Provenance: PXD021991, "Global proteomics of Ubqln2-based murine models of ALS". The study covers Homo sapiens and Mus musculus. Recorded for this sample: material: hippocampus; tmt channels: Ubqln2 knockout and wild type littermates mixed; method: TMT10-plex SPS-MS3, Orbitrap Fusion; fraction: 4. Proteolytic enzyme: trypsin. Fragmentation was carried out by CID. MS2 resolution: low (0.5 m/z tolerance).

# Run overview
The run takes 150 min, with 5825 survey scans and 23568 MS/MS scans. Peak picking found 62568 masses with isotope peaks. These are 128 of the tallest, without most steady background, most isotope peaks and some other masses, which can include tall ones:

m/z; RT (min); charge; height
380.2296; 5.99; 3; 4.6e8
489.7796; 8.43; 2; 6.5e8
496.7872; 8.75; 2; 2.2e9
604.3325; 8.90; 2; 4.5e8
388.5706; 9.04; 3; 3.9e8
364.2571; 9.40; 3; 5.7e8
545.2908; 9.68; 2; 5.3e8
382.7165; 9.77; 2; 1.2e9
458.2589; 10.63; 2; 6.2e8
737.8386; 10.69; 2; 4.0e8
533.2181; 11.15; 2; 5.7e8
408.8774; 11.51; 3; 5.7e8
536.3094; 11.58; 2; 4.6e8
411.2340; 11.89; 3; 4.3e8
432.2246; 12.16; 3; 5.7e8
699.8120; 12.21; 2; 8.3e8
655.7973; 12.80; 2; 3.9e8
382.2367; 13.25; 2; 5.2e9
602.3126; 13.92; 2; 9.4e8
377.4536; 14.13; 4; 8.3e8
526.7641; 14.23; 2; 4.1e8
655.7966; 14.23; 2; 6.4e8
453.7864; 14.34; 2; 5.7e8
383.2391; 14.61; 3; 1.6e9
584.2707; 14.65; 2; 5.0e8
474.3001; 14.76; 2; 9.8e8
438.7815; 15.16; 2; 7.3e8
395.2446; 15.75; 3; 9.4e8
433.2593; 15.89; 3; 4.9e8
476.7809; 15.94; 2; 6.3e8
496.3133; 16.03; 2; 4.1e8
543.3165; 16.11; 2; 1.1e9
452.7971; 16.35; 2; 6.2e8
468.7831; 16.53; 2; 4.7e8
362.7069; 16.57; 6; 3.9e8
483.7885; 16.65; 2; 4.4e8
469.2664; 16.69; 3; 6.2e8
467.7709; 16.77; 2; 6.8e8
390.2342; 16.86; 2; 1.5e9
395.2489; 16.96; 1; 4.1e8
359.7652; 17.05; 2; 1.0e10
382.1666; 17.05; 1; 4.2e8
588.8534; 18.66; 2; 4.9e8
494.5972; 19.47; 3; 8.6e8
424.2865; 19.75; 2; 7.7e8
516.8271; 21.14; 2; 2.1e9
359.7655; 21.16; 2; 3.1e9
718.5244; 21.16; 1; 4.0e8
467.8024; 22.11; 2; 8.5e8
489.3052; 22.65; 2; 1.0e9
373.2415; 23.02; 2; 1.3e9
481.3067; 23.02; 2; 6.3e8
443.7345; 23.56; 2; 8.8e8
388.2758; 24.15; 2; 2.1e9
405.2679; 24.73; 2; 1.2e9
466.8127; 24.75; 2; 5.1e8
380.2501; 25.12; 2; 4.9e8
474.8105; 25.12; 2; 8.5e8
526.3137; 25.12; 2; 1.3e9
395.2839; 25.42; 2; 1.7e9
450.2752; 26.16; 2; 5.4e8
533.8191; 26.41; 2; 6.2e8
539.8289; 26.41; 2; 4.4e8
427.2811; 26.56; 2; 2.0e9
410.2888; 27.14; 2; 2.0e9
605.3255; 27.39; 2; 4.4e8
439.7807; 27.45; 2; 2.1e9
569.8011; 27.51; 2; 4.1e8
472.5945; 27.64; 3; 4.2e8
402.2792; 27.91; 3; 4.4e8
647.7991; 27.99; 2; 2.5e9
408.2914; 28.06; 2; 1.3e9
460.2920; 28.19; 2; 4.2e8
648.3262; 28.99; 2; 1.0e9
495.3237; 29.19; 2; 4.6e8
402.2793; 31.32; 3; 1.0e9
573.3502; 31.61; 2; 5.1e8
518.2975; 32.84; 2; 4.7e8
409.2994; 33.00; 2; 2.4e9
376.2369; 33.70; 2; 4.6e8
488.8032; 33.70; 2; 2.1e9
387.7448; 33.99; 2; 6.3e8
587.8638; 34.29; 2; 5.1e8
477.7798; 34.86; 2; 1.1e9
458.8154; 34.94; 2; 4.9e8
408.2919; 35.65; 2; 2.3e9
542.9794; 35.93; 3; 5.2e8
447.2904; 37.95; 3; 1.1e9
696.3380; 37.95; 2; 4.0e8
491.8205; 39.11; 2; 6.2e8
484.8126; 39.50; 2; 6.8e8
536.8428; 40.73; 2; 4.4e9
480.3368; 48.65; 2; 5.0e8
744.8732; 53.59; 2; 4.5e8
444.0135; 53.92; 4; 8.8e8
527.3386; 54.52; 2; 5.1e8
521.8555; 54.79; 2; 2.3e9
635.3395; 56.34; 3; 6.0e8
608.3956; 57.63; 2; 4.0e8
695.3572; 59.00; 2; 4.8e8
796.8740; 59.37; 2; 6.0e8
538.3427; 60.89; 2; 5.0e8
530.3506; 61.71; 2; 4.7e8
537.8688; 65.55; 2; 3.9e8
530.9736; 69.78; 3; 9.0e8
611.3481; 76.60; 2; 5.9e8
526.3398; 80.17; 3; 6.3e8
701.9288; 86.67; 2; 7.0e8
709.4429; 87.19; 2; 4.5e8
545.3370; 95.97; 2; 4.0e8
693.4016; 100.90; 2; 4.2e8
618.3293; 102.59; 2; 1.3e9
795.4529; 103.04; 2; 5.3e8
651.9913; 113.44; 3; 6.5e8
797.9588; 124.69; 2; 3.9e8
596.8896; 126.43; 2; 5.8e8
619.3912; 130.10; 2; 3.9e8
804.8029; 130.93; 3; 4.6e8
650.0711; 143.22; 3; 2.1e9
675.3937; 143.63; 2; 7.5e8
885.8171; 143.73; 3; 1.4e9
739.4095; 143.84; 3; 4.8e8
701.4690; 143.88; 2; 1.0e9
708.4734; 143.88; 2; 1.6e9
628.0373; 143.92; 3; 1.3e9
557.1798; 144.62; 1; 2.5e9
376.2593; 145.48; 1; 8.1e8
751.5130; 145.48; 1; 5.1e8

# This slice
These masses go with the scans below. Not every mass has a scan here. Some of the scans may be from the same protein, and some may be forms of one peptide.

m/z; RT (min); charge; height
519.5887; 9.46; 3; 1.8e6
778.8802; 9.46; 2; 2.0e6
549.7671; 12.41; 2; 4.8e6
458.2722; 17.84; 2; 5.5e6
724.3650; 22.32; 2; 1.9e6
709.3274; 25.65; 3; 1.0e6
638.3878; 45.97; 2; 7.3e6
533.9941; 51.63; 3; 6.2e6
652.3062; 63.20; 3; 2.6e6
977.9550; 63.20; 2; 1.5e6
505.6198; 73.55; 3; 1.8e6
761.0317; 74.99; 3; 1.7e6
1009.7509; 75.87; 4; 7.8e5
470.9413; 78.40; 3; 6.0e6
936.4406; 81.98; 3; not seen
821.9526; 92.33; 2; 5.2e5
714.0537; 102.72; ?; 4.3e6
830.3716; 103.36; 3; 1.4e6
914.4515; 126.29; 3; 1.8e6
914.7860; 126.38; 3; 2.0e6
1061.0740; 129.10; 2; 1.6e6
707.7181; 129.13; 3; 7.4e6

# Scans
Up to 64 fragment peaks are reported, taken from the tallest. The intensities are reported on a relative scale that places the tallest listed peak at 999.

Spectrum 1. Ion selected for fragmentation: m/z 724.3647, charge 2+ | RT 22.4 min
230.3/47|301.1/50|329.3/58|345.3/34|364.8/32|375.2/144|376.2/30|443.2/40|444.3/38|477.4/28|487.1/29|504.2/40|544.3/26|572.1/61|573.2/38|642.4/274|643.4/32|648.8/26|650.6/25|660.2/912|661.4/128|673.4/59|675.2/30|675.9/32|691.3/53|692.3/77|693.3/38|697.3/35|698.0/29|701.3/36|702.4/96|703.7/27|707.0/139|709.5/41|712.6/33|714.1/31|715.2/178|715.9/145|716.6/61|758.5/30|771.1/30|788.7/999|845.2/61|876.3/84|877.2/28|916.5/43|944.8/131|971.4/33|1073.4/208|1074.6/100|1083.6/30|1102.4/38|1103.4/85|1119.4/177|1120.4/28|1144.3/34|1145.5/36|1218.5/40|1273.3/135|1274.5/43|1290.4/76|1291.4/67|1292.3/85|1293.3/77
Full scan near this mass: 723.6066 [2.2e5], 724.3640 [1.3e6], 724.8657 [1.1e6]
What it could be:
1. [+229.1629]-VNETDGVEAER (confidence 99%)
From: Nucleolar protein 4 (Nol4, P60954)
Ions assigned:
230.3/47 <?>|301.1/50 <a(1)>|329.3/58 <b(1)>|345.3/34 <?>|364.8/32 <?>|375.2/144 <y(3)>|376.2/30 <y(3) M+1>|443.2/40 <b(2)>|444.3/38 <?>|477.4/28 <?>|487.1/29 <y(4)-17>|504.2/40 <y(4)>|544.3/26 <a(3)>|572.1/61 <b(3)>|573.2/38 <?>|642.4/274 <?>|643.4/32 <?>|648.8/26 <?>|650.6/25 <?>|660.2/912 <y(6)>|661.4/128 <y(6) M+1>|673.4/59 <b(4)>|675.2/30 <?>|675.9/32 <?>|691.3/53 <?>|692.3/77 <?>|693.3/38 <?>|697.3/35 <?>|698.0/29 <?>|701.3/36 <?>|702.4/96 <?>|703.7/27 <?>|707.0/139 <?>|709.5/41 <?>|712.6/33 <?>|714.1/31 <?>|715.2/178 <p-18^2>|715.9/145 <?>|716.6/61 <?>|758.5/30 <?>|771.1/30 <?>|788.7/999 <b(5)>|845.2/61 <b(6)>|876.3/84 <y(8)>|877.2/28 <y(8) M+1>|916.5/43 <?>|944.8/131 <?>|971.4/33 <?>|1073.4/208 <b(8)>|1074.6/100 <?>|1083.6/30 <?>|1102.4/38 <y(10)-17>|1103.4/85 <?>|1119.4/177 <y(10)>|1120.4/28 <y(10) M+1>|1144.3/34 <b(9)>|1145.5/36 <?>|1218.5/40 <?>|1273.3/135 <b(10)>|1274.5/43 <?>|1290.4/76 <?>|1291.4/67 <?>|1292.3/85 <?>|1293.3/77 <?>

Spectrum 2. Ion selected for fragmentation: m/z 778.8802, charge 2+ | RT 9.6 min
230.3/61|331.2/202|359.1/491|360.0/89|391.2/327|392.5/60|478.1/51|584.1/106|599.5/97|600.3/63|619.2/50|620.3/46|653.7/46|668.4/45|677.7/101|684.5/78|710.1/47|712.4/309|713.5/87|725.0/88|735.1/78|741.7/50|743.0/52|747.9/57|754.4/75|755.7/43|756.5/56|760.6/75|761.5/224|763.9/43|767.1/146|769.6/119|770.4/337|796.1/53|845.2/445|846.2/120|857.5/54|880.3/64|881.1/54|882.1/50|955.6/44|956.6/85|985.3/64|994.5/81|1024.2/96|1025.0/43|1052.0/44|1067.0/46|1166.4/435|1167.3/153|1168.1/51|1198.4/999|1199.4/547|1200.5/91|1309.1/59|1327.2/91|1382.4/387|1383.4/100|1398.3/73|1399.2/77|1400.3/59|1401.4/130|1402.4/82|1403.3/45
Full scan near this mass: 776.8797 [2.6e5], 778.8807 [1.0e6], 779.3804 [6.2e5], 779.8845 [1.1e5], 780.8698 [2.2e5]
What it could be:
1. [+229.1629]-EPQQPAGGGDTDR (confidence 99%)
From: Rho guanine nucleotide exchange factor TIAM1 (Tiam1, Q60610)
Ions assigned:
230.3/61 <?>|331.2/202 <a(1)>|359.1/491 <b(1)>|360.0/89 <b(1) M+1>|391.2/327 <y(3)>|392.5/60 <?>|478.1/51 <?>|584.1/106 <b(3)>|599.5/97 <y(12)^2>|600.3/63 <?>|619.2/50 <?>|620.3/46 <?>|653.7/46 <?>|668.4/45 <?>|677.7/101 <?>|684.5/78 <a(4)>|710.1/47 <?>|712.4/309 <b(4)>|713.5/87 <b(4) M+1>|725.0/88 <?>|735.1/78 <?>|741.7/50 <?>|743.0/52 <?>|747.9/57 <?>|754.4/75 <?>|755.7/43 <?>|756.5/56 <?>|760.6/75 <?>|761.5/224 <?>|763.9/43 <?>|767.1/146 <?>|769.6/119 <p-18^2>|770.4/337 <?>|796.1/53 <?>|845.2/445 <y(9)>|846.2/120 <y(9) M+1>|857.5/54 <?>|880.3/64 <b(6)>|881.1/54 <?>|882.1/50 <?>|955.6/44 <?>|956.6/85 <?>|985.3/64 <?>|994.5/81 <b(8)>|1024.2/96 <?>|1025.0/43 <?>|1052.0/44 <?>|1067.0/46 <?>|1166.4/435 <b(10)>|1167.3/153 <b(10) M+1>|1168.1/51 <?>|1198.4/999 <y(12)>|1199.4/547 <y(12) M+1>|1200.5/91 <?>|1309.1/59 <?>|1327.2/91 <?>|1382.4/387 <b(12)>|1383.4/100 <b(12) M+1>|1398.3/73 <?>|1399.2/77 <?>|1400.3/59 <?>|1401.4/130 <?>|1402.4/82 <?>|1403.3/45 <?>

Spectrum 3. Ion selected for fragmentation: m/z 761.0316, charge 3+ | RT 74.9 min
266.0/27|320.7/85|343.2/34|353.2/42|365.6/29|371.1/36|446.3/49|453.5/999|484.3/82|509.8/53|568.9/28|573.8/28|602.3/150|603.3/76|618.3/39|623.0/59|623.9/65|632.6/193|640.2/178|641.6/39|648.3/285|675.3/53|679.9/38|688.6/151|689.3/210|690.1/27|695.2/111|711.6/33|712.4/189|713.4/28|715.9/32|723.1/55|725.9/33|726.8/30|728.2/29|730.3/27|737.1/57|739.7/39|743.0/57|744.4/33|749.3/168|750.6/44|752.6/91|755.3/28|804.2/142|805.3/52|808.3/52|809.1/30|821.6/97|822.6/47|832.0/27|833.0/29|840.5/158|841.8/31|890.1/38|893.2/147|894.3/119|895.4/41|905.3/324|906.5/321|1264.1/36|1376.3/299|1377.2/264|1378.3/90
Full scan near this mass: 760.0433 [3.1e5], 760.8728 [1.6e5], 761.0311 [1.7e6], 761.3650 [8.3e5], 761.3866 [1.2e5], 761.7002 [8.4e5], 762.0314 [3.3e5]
What it could be:
1. [+229.1629]-DC[+57.0215]C[+57.0215]VEPGSELPPAPPPSSR (confidence 99%)
From: Calcium/calmodulin-dependent protein kinase type 1 (Camk1, Q91YS8)
Ions assigned:
266.0/27 <?>|320.7/85 <y(6)^2>|343.2/34 <?>|353.2/42 <?>|365.6/29 <?>|371.1/36 <?>|446.3/49 <?>|453.5/999 <y(9)^2>|484.3/82 <?>|509.8/53 <y(10)^2>|568.9/28 <?>|573.8/28 <?>|602.3/150 <?>|603.3/76 <?>|618.3/39 <?>|623.0/59 <?>|623.9/65 <?>|632.6/193 <b(9)^2>|640.2/178 <y(6)>|641.6/39 <?>|648.3/285 <?>|675.3/53 <?>|679.9/38 <?>|688.6/151 <?>|689.3/210 <b(10)^2>|690.1/27 <?>|695.2/111 <y(14)^2>|711.6/33 <?>|712.4/189 <?>|713.4/28 <?>|715.9/32 <?>|723.1/55 <?>|725.9/33 <?>|726.8/30 <?>|728.2/29 <?>|730.3/27 <?>|737.1/57 <?>|739.7/39 <?>|743.0/57 <?>|744.4/33 <?>|749.3/168 <?>|750.6/44 <?>|752.6/91 <?>|755.3/28 <?>|804.2/142 <?>|805.3/52 <?>|808.3/52 <y(8)>|809.1/30 <y(8) M+1>|821.6/97 <b(13)^2>|822.6/47 <?>|832.0/27 <?>|833.0/29 <?>|840.5/158 <?>|841.8/31 <?>|890.1/38 <?>|893.2/147 <b(5)>|894.3/119 <?>|895.4/41 <?>|905.3/324 <y(9)>|906.5/321 <?>|1264.1/36 <?>|1376.3/299 <b(10)>|1377.2/264 <b(10) M+1>|1378.3/90 <?>

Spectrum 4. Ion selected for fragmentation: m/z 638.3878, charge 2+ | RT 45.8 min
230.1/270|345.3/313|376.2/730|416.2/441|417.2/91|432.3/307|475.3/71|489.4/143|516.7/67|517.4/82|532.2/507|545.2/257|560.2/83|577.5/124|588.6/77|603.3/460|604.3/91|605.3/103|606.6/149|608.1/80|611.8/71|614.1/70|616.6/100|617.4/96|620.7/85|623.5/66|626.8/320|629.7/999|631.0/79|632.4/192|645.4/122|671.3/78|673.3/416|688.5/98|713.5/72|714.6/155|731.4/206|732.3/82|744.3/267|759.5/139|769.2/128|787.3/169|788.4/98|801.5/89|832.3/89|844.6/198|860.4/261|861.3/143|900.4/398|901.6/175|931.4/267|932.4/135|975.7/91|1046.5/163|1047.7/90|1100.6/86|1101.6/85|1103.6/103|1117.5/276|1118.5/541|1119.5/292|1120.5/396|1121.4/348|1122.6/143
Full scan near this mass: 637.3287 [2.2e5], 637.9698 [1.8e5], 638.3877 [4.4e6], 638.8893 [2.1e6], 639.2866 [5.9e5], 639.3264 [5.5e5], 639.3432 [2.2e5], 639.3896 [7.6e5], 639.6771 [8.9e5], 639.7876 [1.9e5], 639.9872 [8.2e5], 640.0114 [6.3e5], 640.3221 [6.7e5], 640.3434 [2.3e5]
What it could be:
1. [+229.1629]-DSIQAGVK[+229.1629] (confidence 99%)
From: G-protein coupled receptor-associated sorting protein 1 (Gprasp1, Q5U4C1)
Ions assigned:
230.1/270 <?>|345.3/313 <?>|376.2/730 <y(1)>|416.2/441 <?>|417.2/91 <?>|432.3/307 <b(2)>|475.3/71 <y(2)>|489.4/143 <?>|516.7/67 <?>|517.4/82 <?>|532.2/507 <y(3)>|545.2/257 <b(3)>|560.2/83 <?>|577.5/124 <?>|588.6/77 <?>|603.3/460 <y(4)>|604.3/91 <y(4) M+1>|605.3/103 <?>|606.6/149 <?>|608.1/80 <?>|611.8/71 <?>|614.1/70 <?>|616.6/100 <?>|617.4/96 <?>|620.7/85 <?>|623.5/66 <?>|626.8/320 <?>|629.7/999 <p-18^2>|631.0/79 <?>|632.4/192 <?>|645.4/122 <?>|671.3/78 <?>|673.3/416 <b(4)>|688.5/98 <?>|713.5/72 <y(5)-18>|714.6/155 <?>|731.4/206 <y(5)>|732.3/82 <y(5) M+1>|744.3/267 <b(5)>|759.5/139 <?>|769.2/128 <?>|787.3/169 <?>|788.4/98 <?>|801.5/89 <b(6)>|832.3/89 <?>|844.6/198 <y(6)>|860.4/261 <?>|861.3/143 <?>|900.4/398 <b(7)>|901.6/175 <b(7) M+1>|931.4/267 <y(7)>|932.4/135 <y(7) M+1>|975.7/91 <?>|1046.5/163 <?>|1047.7/90 <?>|1100.6/86 <?>|1101.6/85 <?>|1103.6/103 <?>|1117.5/276 <?>|1118.5/541 <?>|1119.5/292 <?>|1120.5/396 <?>|1121.4/348 <?>|1122.6/143 <?>

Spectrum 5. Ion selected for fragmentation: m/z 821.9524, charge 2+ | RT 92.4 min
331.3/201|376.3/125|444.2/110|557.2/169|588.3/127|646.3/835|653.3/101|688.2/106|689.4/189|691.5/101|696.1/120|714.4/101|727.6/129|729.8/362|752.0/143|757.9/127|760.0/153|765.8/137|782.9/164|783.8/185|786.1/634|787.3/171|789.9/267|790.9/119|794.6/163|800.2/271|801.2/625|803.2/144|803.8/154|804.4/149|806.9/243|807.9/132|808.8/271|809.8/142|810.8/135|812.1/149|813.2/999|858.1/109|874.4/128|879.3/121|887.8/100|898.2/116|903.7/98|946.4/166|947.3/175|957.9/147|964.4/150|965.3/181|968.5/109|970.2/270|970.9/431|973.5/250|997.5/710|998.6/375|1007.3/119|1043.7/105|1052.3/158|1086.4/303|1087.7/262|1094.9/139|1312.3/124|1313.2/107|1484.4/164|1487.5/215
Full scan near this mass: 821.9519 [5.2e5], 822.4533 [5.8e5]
What it could be:
1. [+229.1629]-TLSDNVNLPQ[+0.9840]GVR (confidence 85%)
2. none of these (confidence 15%)
From: Serine/threonine-protein kinase DCLK1 (Dclk1, Q9JLM8)
Ions assigned:
331.3/201 <?>|376.3/125 <?>|444.2/110 <b(2)>|557.2/169 <y(5)>|588.3/127 <?>|646.3/835 <b(4)>|653.3/101 <y(6)-17>|688.2/106 <?>|689.4/189 <?>|691.5/101 <?>|696.1/120 <?>|714.4/101 <?>|727.6/129 <?>|729.8/362 <?>|752.0/143 <?>|757.9/127 <?>|760.0/153 <?>|765.8/137 <?>|782.9/164 <?>|783.8/185 <?>|786.1/634 <?>|787.3/171 <?>|789.9/267 <?>|790.9/119 <?>|794.6/163 <?>|800.2/271 <?>|801.2/625 <?>|803.2/144 <?>|803.8/154 <?>|804.4/149 <?>|806.9/243 <?>|807.9/132 <?>|808.8/271 <?>|809.8/142 <?>|810.8/135 <?>|812.1/149 <?>|813.2/999 <p-18^2>|858.1/109 <?>|874.4/128 <?>|879.3/121 <?>|887.8/100 <?>|898.2/116 <?>|903.7/98 <?>|946.4/166 <?>|947.3/175 <?>|957.9/147 <?>|964.4/150 <?>|965.3/181 <?>|968.5/109 <?>|970.2/270 <?>|970.9/431 <?>|973.5/250 <b(7)>|997.5/710 <y(9)>|998.6/375 <y(9) M+1>|1007.3/119 <?>|1043.7/105 <?>|1052.3/158 <?>|1086.4/303 <b(8)>|1087.7/262 <?>|1094.9/139 <?>|1312.3/124 <?>|1313.2/107 <?>|1484.4/164 <?>|1487.5/215 <?>

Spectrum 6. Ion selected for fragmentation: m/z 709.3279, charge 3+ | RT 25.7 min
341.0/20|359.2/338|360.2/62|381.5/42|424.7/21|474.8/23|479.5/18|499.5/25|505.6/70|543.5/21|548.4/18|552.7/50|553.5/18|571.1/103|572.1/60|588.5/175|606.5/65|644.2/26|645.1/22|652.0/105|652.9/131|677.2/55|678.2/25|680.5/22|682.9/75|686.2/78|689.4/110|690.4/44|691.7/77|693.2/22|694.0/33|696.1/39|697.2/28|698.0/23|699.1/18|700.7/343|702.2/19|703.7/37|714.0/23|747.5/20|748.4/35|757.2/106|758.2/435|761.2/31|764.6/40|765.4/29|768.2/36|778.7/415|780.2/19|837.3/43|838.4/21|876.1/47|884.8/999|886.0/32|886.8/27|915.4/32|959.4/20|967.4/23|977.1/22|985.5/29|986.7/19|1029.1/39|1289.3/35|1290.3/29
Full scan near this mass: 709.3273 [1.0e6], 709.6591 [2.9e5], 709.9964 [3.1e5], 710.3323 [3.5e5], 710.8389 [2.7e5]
What it could be:
1. [+229.1629]-AVC[+57.0215]EPESSAEHEPDPSR (confidence 90%)
From: G-protein coupled receptor-associated sorting protein 1 (Gprasp1, Q5U4C1)
Ions assigned:
341.0/20 <?>|359.2/338 <y(3)>|360.2/62 <y(3) M+1>|381.5/42 <?>|424.7/21 <?>|474.8/23 <?>|479.5/18 <?>|499.5/25 <?>|505.6/70 <?>|543.5/21 <?>|548.4/18 <?>|552.7/50 <?>|553.5/18 <?>|571.1/103 <y(5)>|572.1/60 <?>|588.5/175 <?>|606.5/65 <y(11)^2>|644.2/26 <?>|645.1/22 <?>|652.0/105 <?>|652.9/131 <?>|677.2/55 <?>|678.2/25 <?>|680.5/22 <?>|682.9/75 <?>|686.2/78 <?>|689.4/110 <b(4)>|690.4/44 <b(4) M+1>|691.7/77 <?>|693.2/22 <?>|694.0/33 <?>|696.1/39 <?>|697.2/28 <?>|698.0/23 <?>|699.1/18 <?>|700.7/343 <?>|702.2/19 <?>|703.7/37 <?>|714.0/23 <b(11)^2>|747.5/20 <?>|748.4/35 <?>|757.2/106 <?>|758.2/435 <?>|761.2/31 <?>|764.6/40 <?>|765.4/29 <?>|768.2/36 <?>|778.7/415 <b(12)^2>|780.2/19 <?>|837.3/43 <y(7)>|838.4/21 <y(7) M+1>|876.1/47 <?>|884.8/999 <b(14)^2>|886.0/32 <?>|886.8/27 <?>|915.4/32 <b(6)>|959.4/20 <?>|967.4/23 <?>|977.1/22 <?>|985.5/29 <?>|986.7/19 <?>|1029.1/39 <?>|1289.3/35 <?>|1290.3/29 <?>

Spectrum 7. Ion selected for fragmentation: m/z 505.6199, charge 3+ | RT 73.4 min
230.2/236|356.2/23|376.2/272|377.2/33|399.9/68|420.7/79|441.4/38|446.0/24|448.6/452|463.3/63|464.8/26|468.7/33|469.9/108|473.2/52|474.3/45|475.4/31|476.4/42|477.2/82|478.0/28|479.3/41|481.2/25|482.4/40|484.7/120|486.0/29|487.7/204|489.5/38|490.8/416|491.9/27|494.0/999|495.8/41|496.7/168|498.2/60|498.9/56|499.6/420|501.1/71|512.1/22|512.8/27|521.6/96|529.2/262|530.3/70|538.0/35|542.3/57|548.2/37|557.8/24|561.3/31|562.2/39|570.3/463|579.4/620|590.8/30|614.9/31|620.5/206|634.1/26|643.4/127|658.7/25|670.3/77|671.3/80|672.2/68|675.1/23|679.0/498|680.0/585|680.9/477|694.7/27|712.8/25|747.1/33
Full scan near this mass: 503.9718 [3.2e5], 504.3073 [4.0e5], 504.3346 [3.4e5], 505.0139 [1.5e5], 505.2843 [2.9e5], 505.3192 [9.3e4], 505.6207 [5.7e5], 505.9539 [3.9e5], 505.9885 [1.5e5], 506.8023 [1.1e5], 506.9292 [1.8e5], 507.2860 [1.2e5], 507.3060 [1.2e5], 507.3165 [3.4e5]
What it could be: none found

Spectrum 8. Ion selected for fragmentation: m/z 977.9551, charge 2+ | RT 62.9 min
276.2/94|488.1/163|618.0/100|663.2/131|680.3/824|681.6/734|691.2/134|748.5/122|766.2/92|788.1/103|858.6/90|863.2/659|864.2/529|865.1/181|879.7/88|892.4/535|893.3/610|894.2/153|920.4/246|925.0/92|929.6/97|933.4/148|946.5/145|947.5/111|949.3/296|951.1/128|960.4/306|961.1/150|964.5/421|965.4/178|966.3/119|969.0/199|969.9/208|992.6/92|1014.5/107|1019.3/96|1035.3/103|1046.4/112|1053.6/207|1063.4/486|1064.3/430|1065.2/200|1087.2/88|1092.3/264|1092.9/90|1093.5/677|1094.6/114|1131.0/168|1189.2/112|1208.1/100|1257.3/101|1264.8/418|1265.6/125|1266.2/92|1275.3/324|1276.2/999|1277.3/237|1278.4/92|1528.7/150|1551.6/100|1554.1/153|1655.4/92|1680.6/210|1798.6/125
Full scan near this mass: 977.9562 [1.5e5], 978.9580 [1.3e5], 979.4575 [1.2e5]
What it could be:
1. [+229.1629]-ATC[+57.0215]EGDTVPDFQETR (confidence 99%)
From: Endophilin-B2 (Sh3glb2, A2AWI7)
Ions assigned:
276.2/94 <y(2)>|488.1/163 <?>|618.0/100 <?>|663.2/131 <a(4) or y(5)-17>|680.3/824 <y(5)>|681.6/734 <?>|691.2/134 <b(4)>|748.5/122 <b(5)>|766.2/92 <?>|788.1/103 <?>|858.6/90 <?>|863.2/659 <b(6)>|864.2/529 <?>|865.1/181 <?>|879.7/88 <?>|892.4/535 <y(7)>|893.3/610 <?>|894.2/153 <?>|920.4/246 <?>|925.0/92 <?>|929.6/97 <?>|933.4/148 <?>|946.5/145 <b(7)-18>|947.5/111 <b(7)-18 M+1>|949.3/296 <?>|951.1/128 <?>|960.4/306 <?>|961.1/150 <?>|964.5/421 <b(7)>|965.4/178 <b(7) M+1>|966.3/119 <?>|969.0/199 <p-18^2>|969.9/208 <?>|992.6/92 <?>|1014.5/107 <?>|1019.3/96 <?>|1035.3/103 <?>|1046.4/112 <?>|1053.6/207 <?>|1063.4/486 <b(8)>|1064.3/430 <?>|1065.2/200 <?>|1087.2/88 <?>|1092.3/264 <y(9)>|1092.9/90 <?>|1093.5/677 <?>|1094.6/114 <?>|1131.0/168 <?>|1189.2/112 <?>|1208.1/100 <?>|1257.3/101 <?>|1264.8/418 <y(11)>|1265.6/125 <y(11) M+1>|1266.2/92 <?>|1275.3/324 <b(10)>|1276.2/999 <?>|1277.3/237 <?>|1278.4/92 <?>|1528.7/150 <?>|1551.6/100 <?>|1554.1/153 <?>|1655.4/92 <?>|1680.6/210 <?>|1798.6/125 <?>

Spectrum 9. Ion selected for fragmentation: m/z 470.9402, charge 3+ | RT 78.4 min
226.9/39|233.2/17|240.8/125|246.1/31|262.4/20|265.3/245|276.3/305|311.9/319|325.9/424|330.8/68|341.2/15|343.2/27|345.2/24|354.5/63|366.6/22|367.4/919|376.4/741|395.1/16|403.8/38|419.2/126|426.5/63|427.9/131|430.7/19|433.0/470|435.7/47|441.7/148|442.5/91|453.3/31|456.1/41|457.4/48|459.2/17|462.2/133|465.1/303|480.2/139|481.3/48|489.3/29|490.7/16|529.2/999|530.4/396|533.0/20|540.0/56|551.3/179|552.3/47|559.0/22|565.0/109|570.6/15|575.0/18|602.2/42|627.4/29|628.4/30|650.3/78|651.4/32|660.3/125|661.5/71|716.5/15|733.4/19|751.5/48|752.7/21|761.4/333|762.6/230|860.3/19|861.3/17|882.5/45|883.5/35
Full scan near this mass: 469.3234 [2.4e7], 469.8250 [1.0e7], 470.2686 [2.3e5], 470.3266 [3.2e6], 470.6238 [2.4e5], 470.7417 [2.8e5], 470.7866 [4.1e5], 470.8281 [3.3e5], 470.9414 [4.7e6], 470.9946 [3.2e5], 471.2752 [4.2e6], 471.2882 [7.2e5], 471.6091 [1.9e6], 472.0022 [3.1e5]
What it could be:
1. [+229.1629]-LHAVTMPSVAR (confidence 99%)
From: Teneurin-2 (Tenm2, Q9WTS5)
Ions assigned:
226.9/39 <?>|233.2/17 <?>|240.8/125 <b(2)^2>|246.1/31 <y(2)>|262.4/20 <?>|265.3/245 <y(5)^2>|276.3/305 <b(3)^2>|311.9/319 <?>|325.9/424 <b(4)^2>|330.8/68 <y(6)^2>|341.2/15 <?>|343.2/27 <b(1)>|345.2/24 <y(3)>|354.5/63 <?>|366.6/22 <?>|367.4/919 <b(5)-18^2>|376.4/741 <b(5)^2>|395.1/16 <?>|403.8/38 <?>|419.2/126 <?>|426.5/63 <?>|427.9/131 <?>|430.7/19 <?>|433.0/470 <?>|435.7/47 <?>|441.7/148 <b(6)^2>|442.5/91 <?>|453.3/31 <?>|456.1/41 <?>|457.4/48 <?>|459.2/17 <?>|462.2/133 <b(2)-18>|465.1/303 <p-18^3>|480.2/139 <b(2)>|481.3/48 <b(2) M+1>|489.3/29 <?>|490.7/16 <?>|529.2/999 <y(5)>|530.4/396 <y(5) M+1>|533.0/20 <?>|540.0/56 <?>|551.3/179 <b(3)>|552.3/47 <b(3) M+1>|559.0/22 <?>|565.0/109 <?>|570.6/15 <?>|575.0/18 <?>|602.2/42 <?>|627.4/29 <?>|628.4/30 <?>|650.3/78 <b(4)>|651.4/32 <b(4) M+1>|660.3/125 <y(6)>|661.5/71 <?>|716.5/15 <?>|733.4/19 <?>|751.5/48 <b(5)>|752.7/21 <?>|761.4/333 <y(7)>|762.6/230 <?>|860.3/19 <?>|861.3/17 <?>|882.5/45 <b(6)>|883.5/35 <?>

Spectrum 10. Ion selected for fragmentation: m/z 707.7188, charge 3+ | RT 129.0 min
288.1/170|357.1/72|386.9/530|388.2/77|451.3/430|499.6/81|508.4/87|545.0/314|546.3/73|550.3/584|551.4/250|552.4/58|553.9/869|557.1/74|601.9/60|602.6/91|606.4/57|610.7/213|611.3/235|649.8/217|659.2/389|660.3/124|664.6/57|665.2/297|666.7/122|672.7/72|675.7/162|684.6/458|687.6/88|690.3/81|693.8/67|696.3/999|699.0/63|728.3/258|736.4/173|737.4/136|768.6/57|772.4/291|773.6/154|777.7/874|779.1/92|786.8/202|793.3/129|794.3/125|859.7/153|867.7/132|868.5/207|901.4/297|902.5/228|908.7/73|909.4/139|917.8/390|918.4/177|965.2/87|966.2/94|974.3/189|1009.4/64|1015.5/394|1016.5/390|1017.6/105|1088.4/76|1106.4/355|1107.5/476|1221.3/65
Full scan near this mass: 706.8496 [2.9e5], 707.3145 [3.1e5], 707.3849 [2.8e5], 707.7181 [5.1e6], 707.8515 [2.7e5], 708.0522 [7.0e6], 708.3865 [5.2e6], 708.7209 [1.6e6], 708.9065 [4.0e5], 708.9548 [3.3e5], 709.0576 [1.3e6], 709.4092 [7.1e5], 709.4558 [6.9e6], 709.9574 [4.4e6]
What it could be:
1. [+229.1629]-GTSALLENPDTGSVYVLR (confidence 99%)
From: Tripartite motif-containing protein 46 (Trim46, Q7TNM2)
Ions assigned:
288.1/170 <y(2)>|357.1/72 <?>|386.9/530 <y(3) or b(6)^2>|388.2/77 <?>|451.3/430 <b(7)^2>|499.6/81 <?>|508.4/87 <b(8)^2>|545.0/314 <?>|546.3/73 <?>|550.3/584 <y(4)>|551.4/250 <y(4) M+1>|552.4/58 <?>|553.9/869 <y(10)^2>|557.1/74 <b(9)^2>|601.9/60 <y(11)-18^2>|602.6/91 <?>|606.4/57 <?>|610.7/213 <y(11)^2>|611.3/235 <?>|649.8/217 <?>|659.2/389 <b(5)>|660.3/124 <b(5) M+1>|664.6/57 <?>|665.2/297 <b(11)^2>|666.7/122 <?>|672.7/72 <?>|675.7/162 <y(12)^2>|684.6/458 <?>|687.6/88 <?>|690.3/81 <?>|693.8/67 <?>|696.3/999 <?>|699.0/63 <?>|728.3/258 <?>|736.4/173 <y(6)>|737.4/136 <?>|768.6/57 <?>|772.4/291 <b(6)>|773.6/154 <b(6) M+1>|777.7/874 <?>|779.1/92 <?>|786.8/202 <b(14)^2>|793.3/129 <y(7)>|794.3/125 <?>|859.7/153 <?>|867.7/132 <y(16)^2 or b(15)^2>|868.5/207 <?>|901.4/297 <b(7)>|902.5/228 <?>|908.7/73 <?>|909.4/139 <?>|917.8/390 <?>|918.4/177 <y(17)^2>|965.2/87 <b(17)-18^2>|966.2/94 <?>|974.3/189 <b(17)^2>|1009.4/64 <y(9)>|1015.5/394 <b(8)>|1016.5/390 <?>|1017.6/105 <?>|1088.4/76 <y(10)-18>|1106.4/355 <y(10)>|1107.5/476 <?>|1221.3/65 <?>

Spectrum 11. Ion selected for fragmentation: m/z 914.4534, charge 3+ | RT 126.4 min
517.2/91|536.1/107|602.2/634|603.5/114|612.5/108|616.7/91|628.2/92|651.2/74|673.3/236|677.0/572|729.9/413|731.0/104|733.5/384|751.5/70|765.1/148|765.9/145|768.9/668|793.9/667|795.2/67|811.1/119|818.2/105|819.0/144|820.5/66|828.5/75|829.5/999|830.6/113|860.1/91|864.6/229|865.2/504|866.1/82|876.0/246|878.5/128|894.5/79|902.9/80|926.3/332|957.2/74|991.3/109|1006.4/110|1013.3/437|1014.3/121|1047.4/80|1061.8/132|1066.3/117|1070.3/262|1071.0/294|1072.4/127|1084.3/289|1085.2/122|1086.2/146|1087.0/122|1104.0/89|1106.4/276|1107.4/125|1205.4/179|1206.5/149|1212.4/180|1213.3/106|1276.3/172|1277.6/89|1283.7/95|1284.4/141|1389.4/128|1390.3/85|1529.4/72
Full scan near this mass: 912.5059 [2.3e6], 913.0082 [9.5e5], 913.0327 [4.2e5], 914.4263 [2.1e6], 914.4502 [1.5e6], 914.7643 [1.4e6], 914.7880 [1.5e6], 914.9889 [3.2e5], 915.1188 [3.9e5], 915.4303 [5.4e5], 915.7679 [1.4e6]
What it could be:
1. [+229.1629]-QVTTNGEIC[+57.0215]LLAGAASDC[+57.0215]DC[+57.0215]K[+229.1629] (confidence 98%)
From: Teneurin-2 (Tenm2, Q9WTS5)
Ions assigned:
517.2/91 <?>|536.1/107 <y(2)>|602.2/634 <?>|603.5/114 <?>|612.5/108 <?>|616.7/91 <?>|628.2/92 <?>|651.2/74 <y(3)>|673.3/236 <b(10)^2>|677.0/572 <?>|729.9/413 <b(11)^2>|731.0/104 <?>|733.5/384 <?>|751.5/70 <?>|765.1/148 <?>|765.9/145 <?>|768.9/668 <?>|793.9/667 <b(13)^2>|795.2/67 <?>|811.1/119 <y(4)>|818.2/105 <?>|819.0/144 <?>|820.5/66 <b(14)-18^2>|828.5/75 <?>|829.5/999 <b(14)^2>|830.6/113 <?>|860.1/91 <?>|864.6/229 <?>|865.2/504 <b(15)^2>|866.1/82 <?>|876.0/246 <?>|878.5/128 <?>|894.5/79 <?>|902.9/80 <?>|926.3/332 <y(5)>|957.2/74 <b(17)-18^2>|991.3/109 <?>|1006.4/110 <?>|1013.3/437 <y(6)>|1014.3/121 <y(6) M+1>|1047.4/80 <?>|1061.8/132 <?>|1066.3/117 <y(7)-18>|1070.3/262 <?>|1071.0/294 <?>|1072.4/127 <b(8)>|1084.3/289 <y(7)>|1085.2/122 <y(7) M+1>|1086.2/146 <?>|1087.0/122 <?>|1104.0/89 <?>|1106.4/276 <?>|1107.4/125 <?>|1205.4/179 <?>|1206.5/149 <?>|1212.4/180 <y(9)>|1213.3/106 <y(9) M+1>|1276.3/172 <?>|1277.6/89 <?>|1283.7/95 <?>|1284.4/141 <?>|1389.4/128 <?>|1390.3/85 <?>|1529.4/72 <?>

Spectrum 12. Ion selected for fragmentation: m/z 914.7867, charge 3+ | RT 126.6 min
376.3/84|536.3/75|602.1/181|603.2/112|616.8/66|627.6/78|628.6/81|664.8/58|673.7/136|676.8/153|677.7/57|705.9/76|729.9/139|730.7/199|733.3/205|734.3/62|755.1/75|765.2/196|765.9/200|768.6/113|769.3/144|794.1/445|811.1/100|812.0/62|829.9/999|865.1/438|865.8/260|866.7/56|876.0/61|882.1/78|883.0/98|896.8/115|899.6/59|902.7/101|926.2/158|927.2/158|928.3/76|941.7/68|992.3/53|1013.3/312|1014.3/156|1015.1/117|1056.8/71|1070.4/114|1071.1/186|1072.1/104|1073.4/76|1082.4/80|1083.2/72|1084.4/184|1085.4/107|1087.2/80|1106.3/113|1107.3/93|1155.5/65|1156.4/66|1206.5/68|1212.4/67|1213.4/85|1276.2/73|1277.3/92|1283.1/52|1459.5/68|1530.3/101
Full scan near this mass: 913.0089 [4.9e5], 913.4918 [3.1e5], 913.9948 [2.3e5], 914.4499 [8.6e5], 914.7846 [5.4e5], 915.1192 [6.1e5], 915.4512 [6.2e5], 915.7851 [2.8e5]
What it could be:
1. [+229.1629]-QVTTNGEIC[+57.0215]LLAGAASDC[+57.0215]DC[+57.0215]K[+229.1629] selected as M+1 (confidence 95%)
2. [+229.1629]-QVTTN[+0.9840]GEIC[+57.0215]LLAGAASDC[+57.0215]DC[+57.0215]K[+229.1629] (confidence 5%)
The 1 Da shift has two readings: isotope or deamidation.
From: Teneurin-2 (Tenm2, Q9WTS5)
Ions assigned (best match):
376.3/84 <y(1)>|536.3/75 <y(2)>|602.1/181 <?>|603.2/112 <?>|616.8/66 <?>|627.6/78 <?>|628.6/81 <?>|664.8/58 <?>|673.7/136 <b(10)^2>|676.8/153 <?>|677.7/57 <?>|705.9/76 <?>|729.9/139 <b(11)^2>|730.7/199 <?>|733.3/205 <?>|734.3/62 <?>|755.1/75 <?>|765.2/196 <b(12)^2>|765.9/200 <?>|768.6/113 <?>|769.3/144 <?>|794.1/445 <b(13)^2>|811.1/100 <y(4)>|812.0/62 <y(4) M+1>|829.9/999 <b(14)^2>|865.1/438 <b(15)^2>|865.8/260 <?>|866.7/56 <?>|876.0/61 <?>|882.1/78 <?>|883.0/98 <y(14)-18^2>|896.8/115 <?>|899.6/59 <b(16)-18^2>|902.7/101 <?>|926.2/158 <y(5)>|927.2/158 <?>|928.3/76 <?>|941.7/68 <?>|992.3/53 <?>|1013.3/312 <y(6)>|1014.3/156 <y(6) M+1>|1015.1/117 <?>|1056.8/71 <?>|1070.4/114 <?>|1071.1/186 <?>|1072.1/104 <?>|1073.4/76 <?>|1082.4/80 <?>|1083.2/72 <?>|1084.4/184 <y(7)>|1085.4/107 <y(7) M+1>|1087.2/80 <?>|1106.3/113 <?>|1107.3/93 <?>|1155.5/65 <y(8)>|1156.4/66 <?>|1206.5/68 <?>|1212.4/67 <y(9)>|1213.4/85 <?>|1276.2/73 <?>|1277.3/92 <?>|1283.1/52 <?>|1459.5/68 <?>|1530.3/101 <?>

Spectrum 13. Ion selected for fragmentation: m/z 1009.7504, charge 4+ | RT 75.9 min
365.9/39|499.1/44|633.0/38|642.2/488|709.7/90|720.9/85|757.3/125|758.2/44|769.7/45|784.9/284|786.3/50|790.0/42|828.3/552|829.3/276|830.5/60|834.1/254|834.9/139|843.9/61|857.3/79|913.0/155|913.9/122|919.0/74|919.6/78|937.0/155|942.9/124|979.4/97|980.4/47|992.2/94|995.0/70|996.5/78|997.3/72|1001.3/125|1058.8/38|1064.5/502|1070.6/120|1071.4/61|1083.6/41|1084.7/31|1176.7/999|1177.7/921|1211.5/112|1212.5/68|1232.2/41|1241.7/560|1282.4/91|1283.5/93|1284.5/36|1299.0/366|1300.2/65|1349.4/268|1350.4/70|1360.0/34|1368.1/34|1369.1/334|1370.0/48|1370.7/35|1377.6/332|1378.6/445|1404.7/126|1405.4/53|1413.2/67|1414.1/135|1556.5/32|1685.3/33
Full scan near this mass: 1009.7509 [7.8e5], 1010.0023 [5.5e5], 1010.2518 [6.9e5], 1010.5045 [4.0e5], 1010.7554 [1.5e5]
What it could be:
1. [+229.1629]-APETEAPASQAGTDEPEPEGTAVQVQENQDTRPK[+229.1629] (confidence 90%)
From: Melanoma-associated antigen D1 (Maged2, Q9ER67)
Ions assigned:
365.9/39 <y(4)^2>|499.1/44 <a(3)>|633.0/38 <?>|642.2/488 <?>|709.7/90 <y(17)^3>|720.9/85 <b(13)^2>|757.3/125 <b(5)>|758.2/44 <b(5) M+1>|769.7/45 <?>|784.9/284 <y(19)^3>|786.3/50 <y(11)^2>|790.0/42 <?>|828.3/552 <b(6)>|829.3/276 <b(6) M+1>|830.5/60 <?>|834.1/254 <?>|834.9/139 <?>|843.9/61 <?>|857.3/79 <?>|913.0/155 <y(23)-18^3 or y(14)-18^2>|913.9/122 <?>|919.0/74 <y(23)^3>|919.6/78 <?>|937.0/155 <?>|942.9/124 <?>|979.4/97 <?>|980.4/47 <?>|992.2/94 <?>|995.0/70 <?>|996.5/78 <b(8)>|997.3/72 <?>|1001.3/125 <?>|1058.8/38 <?>|1064.5/502 <?>|1070.6/120 <y(7)-17 or y(28)^3>|1071.4/61 <?>|1083.6/41 <b(9)>|1084.7/31 <b(9) M+1>|1176.7/999 <y(19)^2>|1177.7/921 <?>|1211.5/112 <b(10)>|1212.5/68 <b(10) M+1>|1232.2/41 <y(20)-18^2>|1241.7/560 <?>|1282.4/91 <b(11)>|1283.5/93 <?>|1284.5/36 <?>|1299.0/366 <y(21)^2>|1300.2/65 <?>|1349.4/268 <y(22)^2>|1350.4/70 <?>|1360.0/34 <?>|1368.1/34 <?>|1369.1/334 <?>|1370.0/48 <?>|1370.7/35 <?>|1377.6/332 <y(23)^2>|1378.6/445 <?>|1404.7/126 <y(24)-17^2 or y(24)-18^2>|1405.4/53 <?>|1413.2/67 <y(24)^2>|1414.1/135 <?>|1556.5/32 <y(27)^2>|1685.3/33 <?>

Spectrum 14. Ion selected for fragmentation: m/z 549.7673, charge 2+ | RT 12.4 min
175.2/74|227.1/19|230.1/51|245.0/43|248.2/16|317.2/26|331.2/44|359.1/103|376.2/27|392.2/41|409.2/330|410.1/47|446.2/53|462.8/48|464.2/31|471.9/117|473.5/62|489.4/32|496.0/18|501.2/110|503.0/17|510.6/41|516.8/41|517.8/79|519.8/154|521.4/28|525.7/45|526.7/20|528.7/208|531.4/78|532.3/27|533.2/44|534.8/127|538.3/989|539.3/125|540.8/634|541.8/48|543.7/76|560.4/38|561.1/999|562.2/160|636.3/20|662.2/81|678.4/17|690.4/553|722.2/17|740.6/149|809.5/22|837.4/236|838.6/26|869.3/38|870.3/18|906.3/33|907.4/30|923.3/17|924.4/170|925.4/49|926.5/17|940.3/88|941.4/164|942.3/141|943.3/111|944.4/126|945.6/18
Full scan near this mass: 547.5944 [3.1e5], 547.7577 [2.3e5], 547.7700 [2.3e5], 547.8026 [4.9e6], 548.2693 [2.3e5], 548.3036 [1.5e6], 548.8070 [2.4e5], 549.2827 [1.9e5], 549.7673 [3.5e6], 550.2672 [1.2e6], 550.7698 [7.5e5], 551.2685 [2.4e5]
What it could be:
1. [+229.1629]-ESDEFSR (confidence 99%)
From: Teneurin-2 (Tenm2, Q9WTS5)
Ions assigned:
175.2/74 <y(1)>|227.1/19 <?>|230.1/51 <?>|245.0/43 <?>|248.2/16 <?>|317.2/26 <?>|331.2/44 <a(1)>|359.1/103 <b(1)>|376.2/27 <?>|392.2/41 <y(3)-17>|409.2/330 <y(3)>|410.1/47 <y(3) M+1>|446.2/53 <b(2)>|462.8/48 <?>|464.2/31 <?>|471.9/117 <?>|473.5/62 <?>|489.4/32 <?>|496.0/18 <?>|501.2/110 <?>|503.0/17 <?>|510.6/41 <?>|516.8/41 <?>|517.8/79 <?>|519.8/154 <?>|521.4/28 <?>|525.7/45 <?>|526.7/20 <?>|528.7/208 <?>|531.4/78 <?>|532.3/27 <?>|533.2/44 <a(3)>|534.8/127 <?>|538.3/989 <y(4)>|539.3/125 <y(4) M+1>|540.8/634 <p-18^2>|541.8/48 <?>|543.7/76 <?>|560.4/38 <?>|561.1/999 <b(3)>|562.2/160 <b(3) M+1>|636.3/20 <y(5)-17>|662.2/81 <a(4)>|678.4/17 <?>|690.4/553 <b(4)>|722.2/17 <?>|740.6/149 <?>|809.5/22 <?>|837.4/236 <b(5)>|838.6/26 <?>|869.3/38 <?>|870.3/18 <?>|906.3/33 <b(6)-18>|907.4/30 <?>|923.3/17 <?>|924.4/170 <b(6)>|925.4/49 <b(6) M+1>|926.5/17 <?>|940.3/88 <?>|941.4/164 <?>|942.3/141 <?>|943.3/111 <?>|944.4/126 <?>|945.6/18 <?>

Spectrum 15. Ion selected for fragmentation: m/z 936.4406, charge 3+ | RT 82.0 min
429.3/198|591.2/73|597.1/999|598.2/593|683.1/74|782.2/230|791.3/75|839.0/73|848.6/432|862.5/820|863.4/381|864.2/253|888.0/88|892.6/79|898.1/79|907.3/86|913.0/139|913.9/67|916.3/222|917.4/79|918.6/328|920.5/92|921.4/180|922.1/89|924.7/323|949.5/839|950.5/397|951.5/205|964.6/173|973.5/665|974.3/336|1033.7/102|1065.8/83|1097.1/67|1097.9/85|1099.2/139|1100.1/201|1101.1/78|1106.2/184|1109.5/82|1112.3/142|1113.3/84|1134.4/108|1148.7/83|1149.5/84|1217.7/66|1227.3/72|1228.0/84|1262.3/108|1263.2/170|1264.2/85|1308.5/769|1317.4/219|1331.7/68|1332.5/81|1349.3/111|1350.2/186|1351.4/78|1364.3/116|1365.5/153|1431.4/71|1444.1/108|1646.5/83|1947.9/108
What it could be:
1. [+229.1629]-AQPAPPELN[+0.9840]SESEDYSPSSSETVR (confidence 95%)
From: Serine/threonine-protein kinase DCLK1 (Dclk1, Q9JLM8)
Ions assigned:
429.3/198 <b(2)>|591.2/73 <y(5)>|597.1/999 <b(4)>|598.2/593 <?>|683.1/74 <b(11)^2>|782.2/230 <?>|791.3/75 <b(6)>|839.0/73 <?>|848.6/432 <b(14)^2>|862.5/820 <y(8)>|863.4/381 <y(8) M+1>|864.2/253 <?>|888.0/88 <y(16)^2>|892.6/79 <a(7)>|898.1/79 <?>|907.3/86 <?>|913.0/139 <?>|913.9/67 <?>|916.3/222 <?>|917.4/79 <?>|918.6/328 <?>|920.5/92 <b(7)>|921.4/180 <?>|922.1/89 <?>|924.7/323 <?>|949.5/839 <y(9)>|950.5/397 <y(9) M+1>|951.5/205 <?>|964.6/173 <b(16)-18^2>|973.5/665 <b(16)^2>|974.3/336 <?>|1033.7/102 <b(8)>|1065.8/83 <b(18)^2>|1097.1/67 <y(20)-18^2>|1097.9/85 <?>|1099.2/139 <?>|1100.1/201 <b(19)-18^2>|1101.1/78 <?>|1106.2/184 <y(20)^2>|1109.5/82 <?>|1112.3/142 <y(10)>|1113.3/84 <y(10) M+1>|1134.4/108 <?>|1148.7/83 <b(9)>|1149.5/84 <?>|1217.7/66 <?>|1227.3/72 <y(11)>|1228.0/84 <?>|1262.3/108 <?>|1263.2/170 <?>|1264.2/85 <?>|1308.5/769 <?>|1317.4/219 <b(23)^2>|1331.7/68 <?>|1332.5/81 <?>|1349.3/111 <?>|1350.2/186 <?>|1351.4/78 <?>|1364.3/116 <?>|1365.5/153 <?>|1431.4/71 <?>|1444.1/108 <?>|1646.5/83 <?>|1947.9/108 <?>

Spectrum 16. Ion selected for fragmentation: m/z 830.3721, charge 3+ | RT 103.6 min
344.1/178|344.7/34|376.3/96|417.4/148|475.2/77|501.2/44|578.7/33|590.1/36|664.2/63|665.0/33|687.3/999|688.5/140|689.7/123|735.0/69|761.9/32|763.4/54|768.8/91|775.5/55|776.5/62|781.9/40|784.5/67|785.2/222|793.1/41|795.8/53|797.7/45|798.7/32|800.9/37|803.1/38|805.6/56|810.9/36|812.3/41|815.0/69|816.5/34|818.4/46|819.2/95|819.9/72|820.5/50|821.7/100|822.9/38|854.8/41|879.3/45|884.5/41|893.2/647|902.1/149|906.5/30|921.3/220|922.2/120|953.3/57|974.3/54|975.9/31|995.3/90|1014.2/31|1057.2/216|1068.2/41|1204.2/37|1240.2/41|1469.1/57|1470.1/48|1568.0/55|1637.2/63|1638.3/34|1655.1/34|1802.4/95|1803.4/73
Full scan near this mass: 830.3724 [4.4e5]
What it could be:
1. DQAGEYEC[+57.0215]SAENDVSFPDVK[+229.1629] (confidence 99%)
From: Neuronal growth regulator 1 (Negr1, Q80Z24)
Ions assigned:
344.1/178 <y(4)^2 or a(4)>|344.7/34 <?>|376.3/96 <y(1)>|417.4/148 <?>|475.2/77 <y(2)>|501.2/44 <b(5)>|578.7/33 <?>|590.1/36 <y(3)>|664.2/63 <b(6)>|665.0/33 <b(6) M+1>|687.3/999 <y(4)>|688.5/140 <y(4) M+1>|689.7/123 <y(10)^2>|735.0/69 <?>|761.9/32 <?>|763.4/54 <?>|768.8/91 <y(12)^2>|775.5/55 <?>|776.5/62 <?>|781.9/40 <?>|784.5/67 <?>|785.2/222 <b(14)^2>|793.1/41 <b(7)>|795.8/53 <?>|797.7/45 <?>|798.7/32 <?>|800.9/37 <?>|803.1/38 <?>|805.6/56 <?>|810.9/36 <?>|812.3/41 <?>|815.0/69 <?>|816.5/34 <?>|818.4/46 <?>|819.2/95 <b(15)-18^2>|819.9/72 <?>|820.5/50 <?>|821.7/100 <?>|822.9/38 <?>|854.8/41 <?>|879.3/45 <?>|884.5/41 <?>|893.2/647 <b(16)-18^2>|902.1/149 <b(16)^2>|906.5/30 <?>|921.3/220 <y(6)>|922.2/120 <y(6) M+1>|953.3/57 <b(8)>|974.3/54 <?>|975.9/31 <?>|995.3/90 <y(15)^2>|1014.2/31 <?>|1057.2/216 <b(19)^2>|1068.2/41 <?>|1204.2/37 <?>|1240.2/41 <b(11)>|1469.1/57 <?>|1470.1/48 <?>|1568.0/55 <?>|1637.2/63 <?>|1638.3/34 <?>|1655.1/34 <?>|1802.4/95 <b(16)>|1803.4/73 <b(16) M+1>

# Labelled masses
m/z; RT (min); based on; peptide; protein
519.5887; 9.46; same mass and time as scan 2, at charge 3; [+229.1629]-EPQQPAGGGDTDR; Tiam1
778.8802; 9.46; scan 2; [+229.1629]-EPQQPAGGGDTDR; Tiam1
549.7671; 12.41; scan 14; [+229.1629]-ESDEFSR; Tenm2
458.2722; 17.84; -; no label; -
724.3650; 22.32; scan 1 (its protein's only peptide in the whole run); [+229.1629]-VNETDGVEAER; Nol4 (rests on one peptide)
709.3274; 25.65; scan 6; [+229.1629]-AVC[+57.0215]EPESSAEHEPDPSR; Gprasp1
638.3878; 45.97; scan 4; [+229.1629]-DSIQAGVK[+229.1629]; Gprasp1
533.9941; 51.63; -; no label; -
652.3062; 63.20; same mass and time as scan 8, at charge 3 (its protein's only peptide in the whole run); [+229.1629]-ATC[+57.0215]EGDTVPDFQETR; Sh3glb2 (rests on one peptide)
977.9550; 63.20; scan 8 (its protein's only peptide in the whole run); [+229.1629]-ATC[+57.0215]EGDTVPDFQETR; Sh3glb2 (rests on one peptide)
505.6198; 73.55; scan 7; no label; -
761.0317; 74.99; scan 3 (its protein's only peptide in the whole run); [+229.1629]-DC[+57.0215]C[+57.0215]VEPGSELPPAPPPSSR; Camk1 (rests on one peptide)
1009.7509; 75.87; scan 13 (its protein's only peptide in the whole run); [+229.1629]-APETEAPASQAGTDEPEPEGTAVQVQENQDTRPK[+229.1629]; Maged2 (rests on one peptide)
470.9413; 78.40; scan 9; [+229.1629]-LHAVTMPSVAR; Tenm2
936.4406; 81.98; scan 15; [+229.1629]-AQPAPPELN[+0.9840]SESEDYSPSSSETVR; Dclk1
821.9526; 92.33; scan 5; [+229.1629]-TLSDNVNLPQ[+0.9840]GVR; Dclk1
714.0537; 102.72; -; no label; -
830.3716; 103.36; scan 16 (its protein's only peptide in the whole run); DQAGEYEC[+57.0215]SAENDVSFPDVK[+229.1629]; Negr1 (rests on one peptide)
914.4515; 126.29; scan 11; [+229.1629]-QVTTNGEIC[+57.0215]LLAGAASDC[+57.0215]DC[+57.0215]K[+229.1629]; Tenm2
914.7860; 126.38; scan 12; [+229.1629]-QVTTNGEIC[+57.0215]LLAGAASDC[+57.0215]DC[+57.0215]K[+229.1629] selected as M+1; Tenm2
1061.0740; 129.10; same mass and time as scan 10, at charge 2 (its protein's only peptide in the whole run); [+229.1629]-GTSALLENPDTGSVYVLR; Trim46 (rests on one peptide)
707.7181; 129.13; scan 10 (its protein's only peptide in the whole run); [+229.1629]-GTSALLENPDTGSVYVLR; Trim46 (rests on one peptide)

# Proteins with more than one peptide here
- Scans 4 and 6: 2 peptides of G-protein coupled receptor-associated sorting protein 1 (Gprasp1, Q5U4C1). These scans cover residues 880-887 and 984-1000 of its 1347 residues.
- Scans 5 and 15: 2 peptides of Serine/threonine-protein kinase DCLK1 (Dclk1, Q9JLM8). These scans cover residues 94-106 and 727-750 of its 756 residues.
- Scans 9, 11, 12 and 14: 3 peptides of Teneurin-2 (Tenm2, Q9WTS5). These scans cover residues 68-74, 1493-1513 and 1951-1961 of its 2764 residues.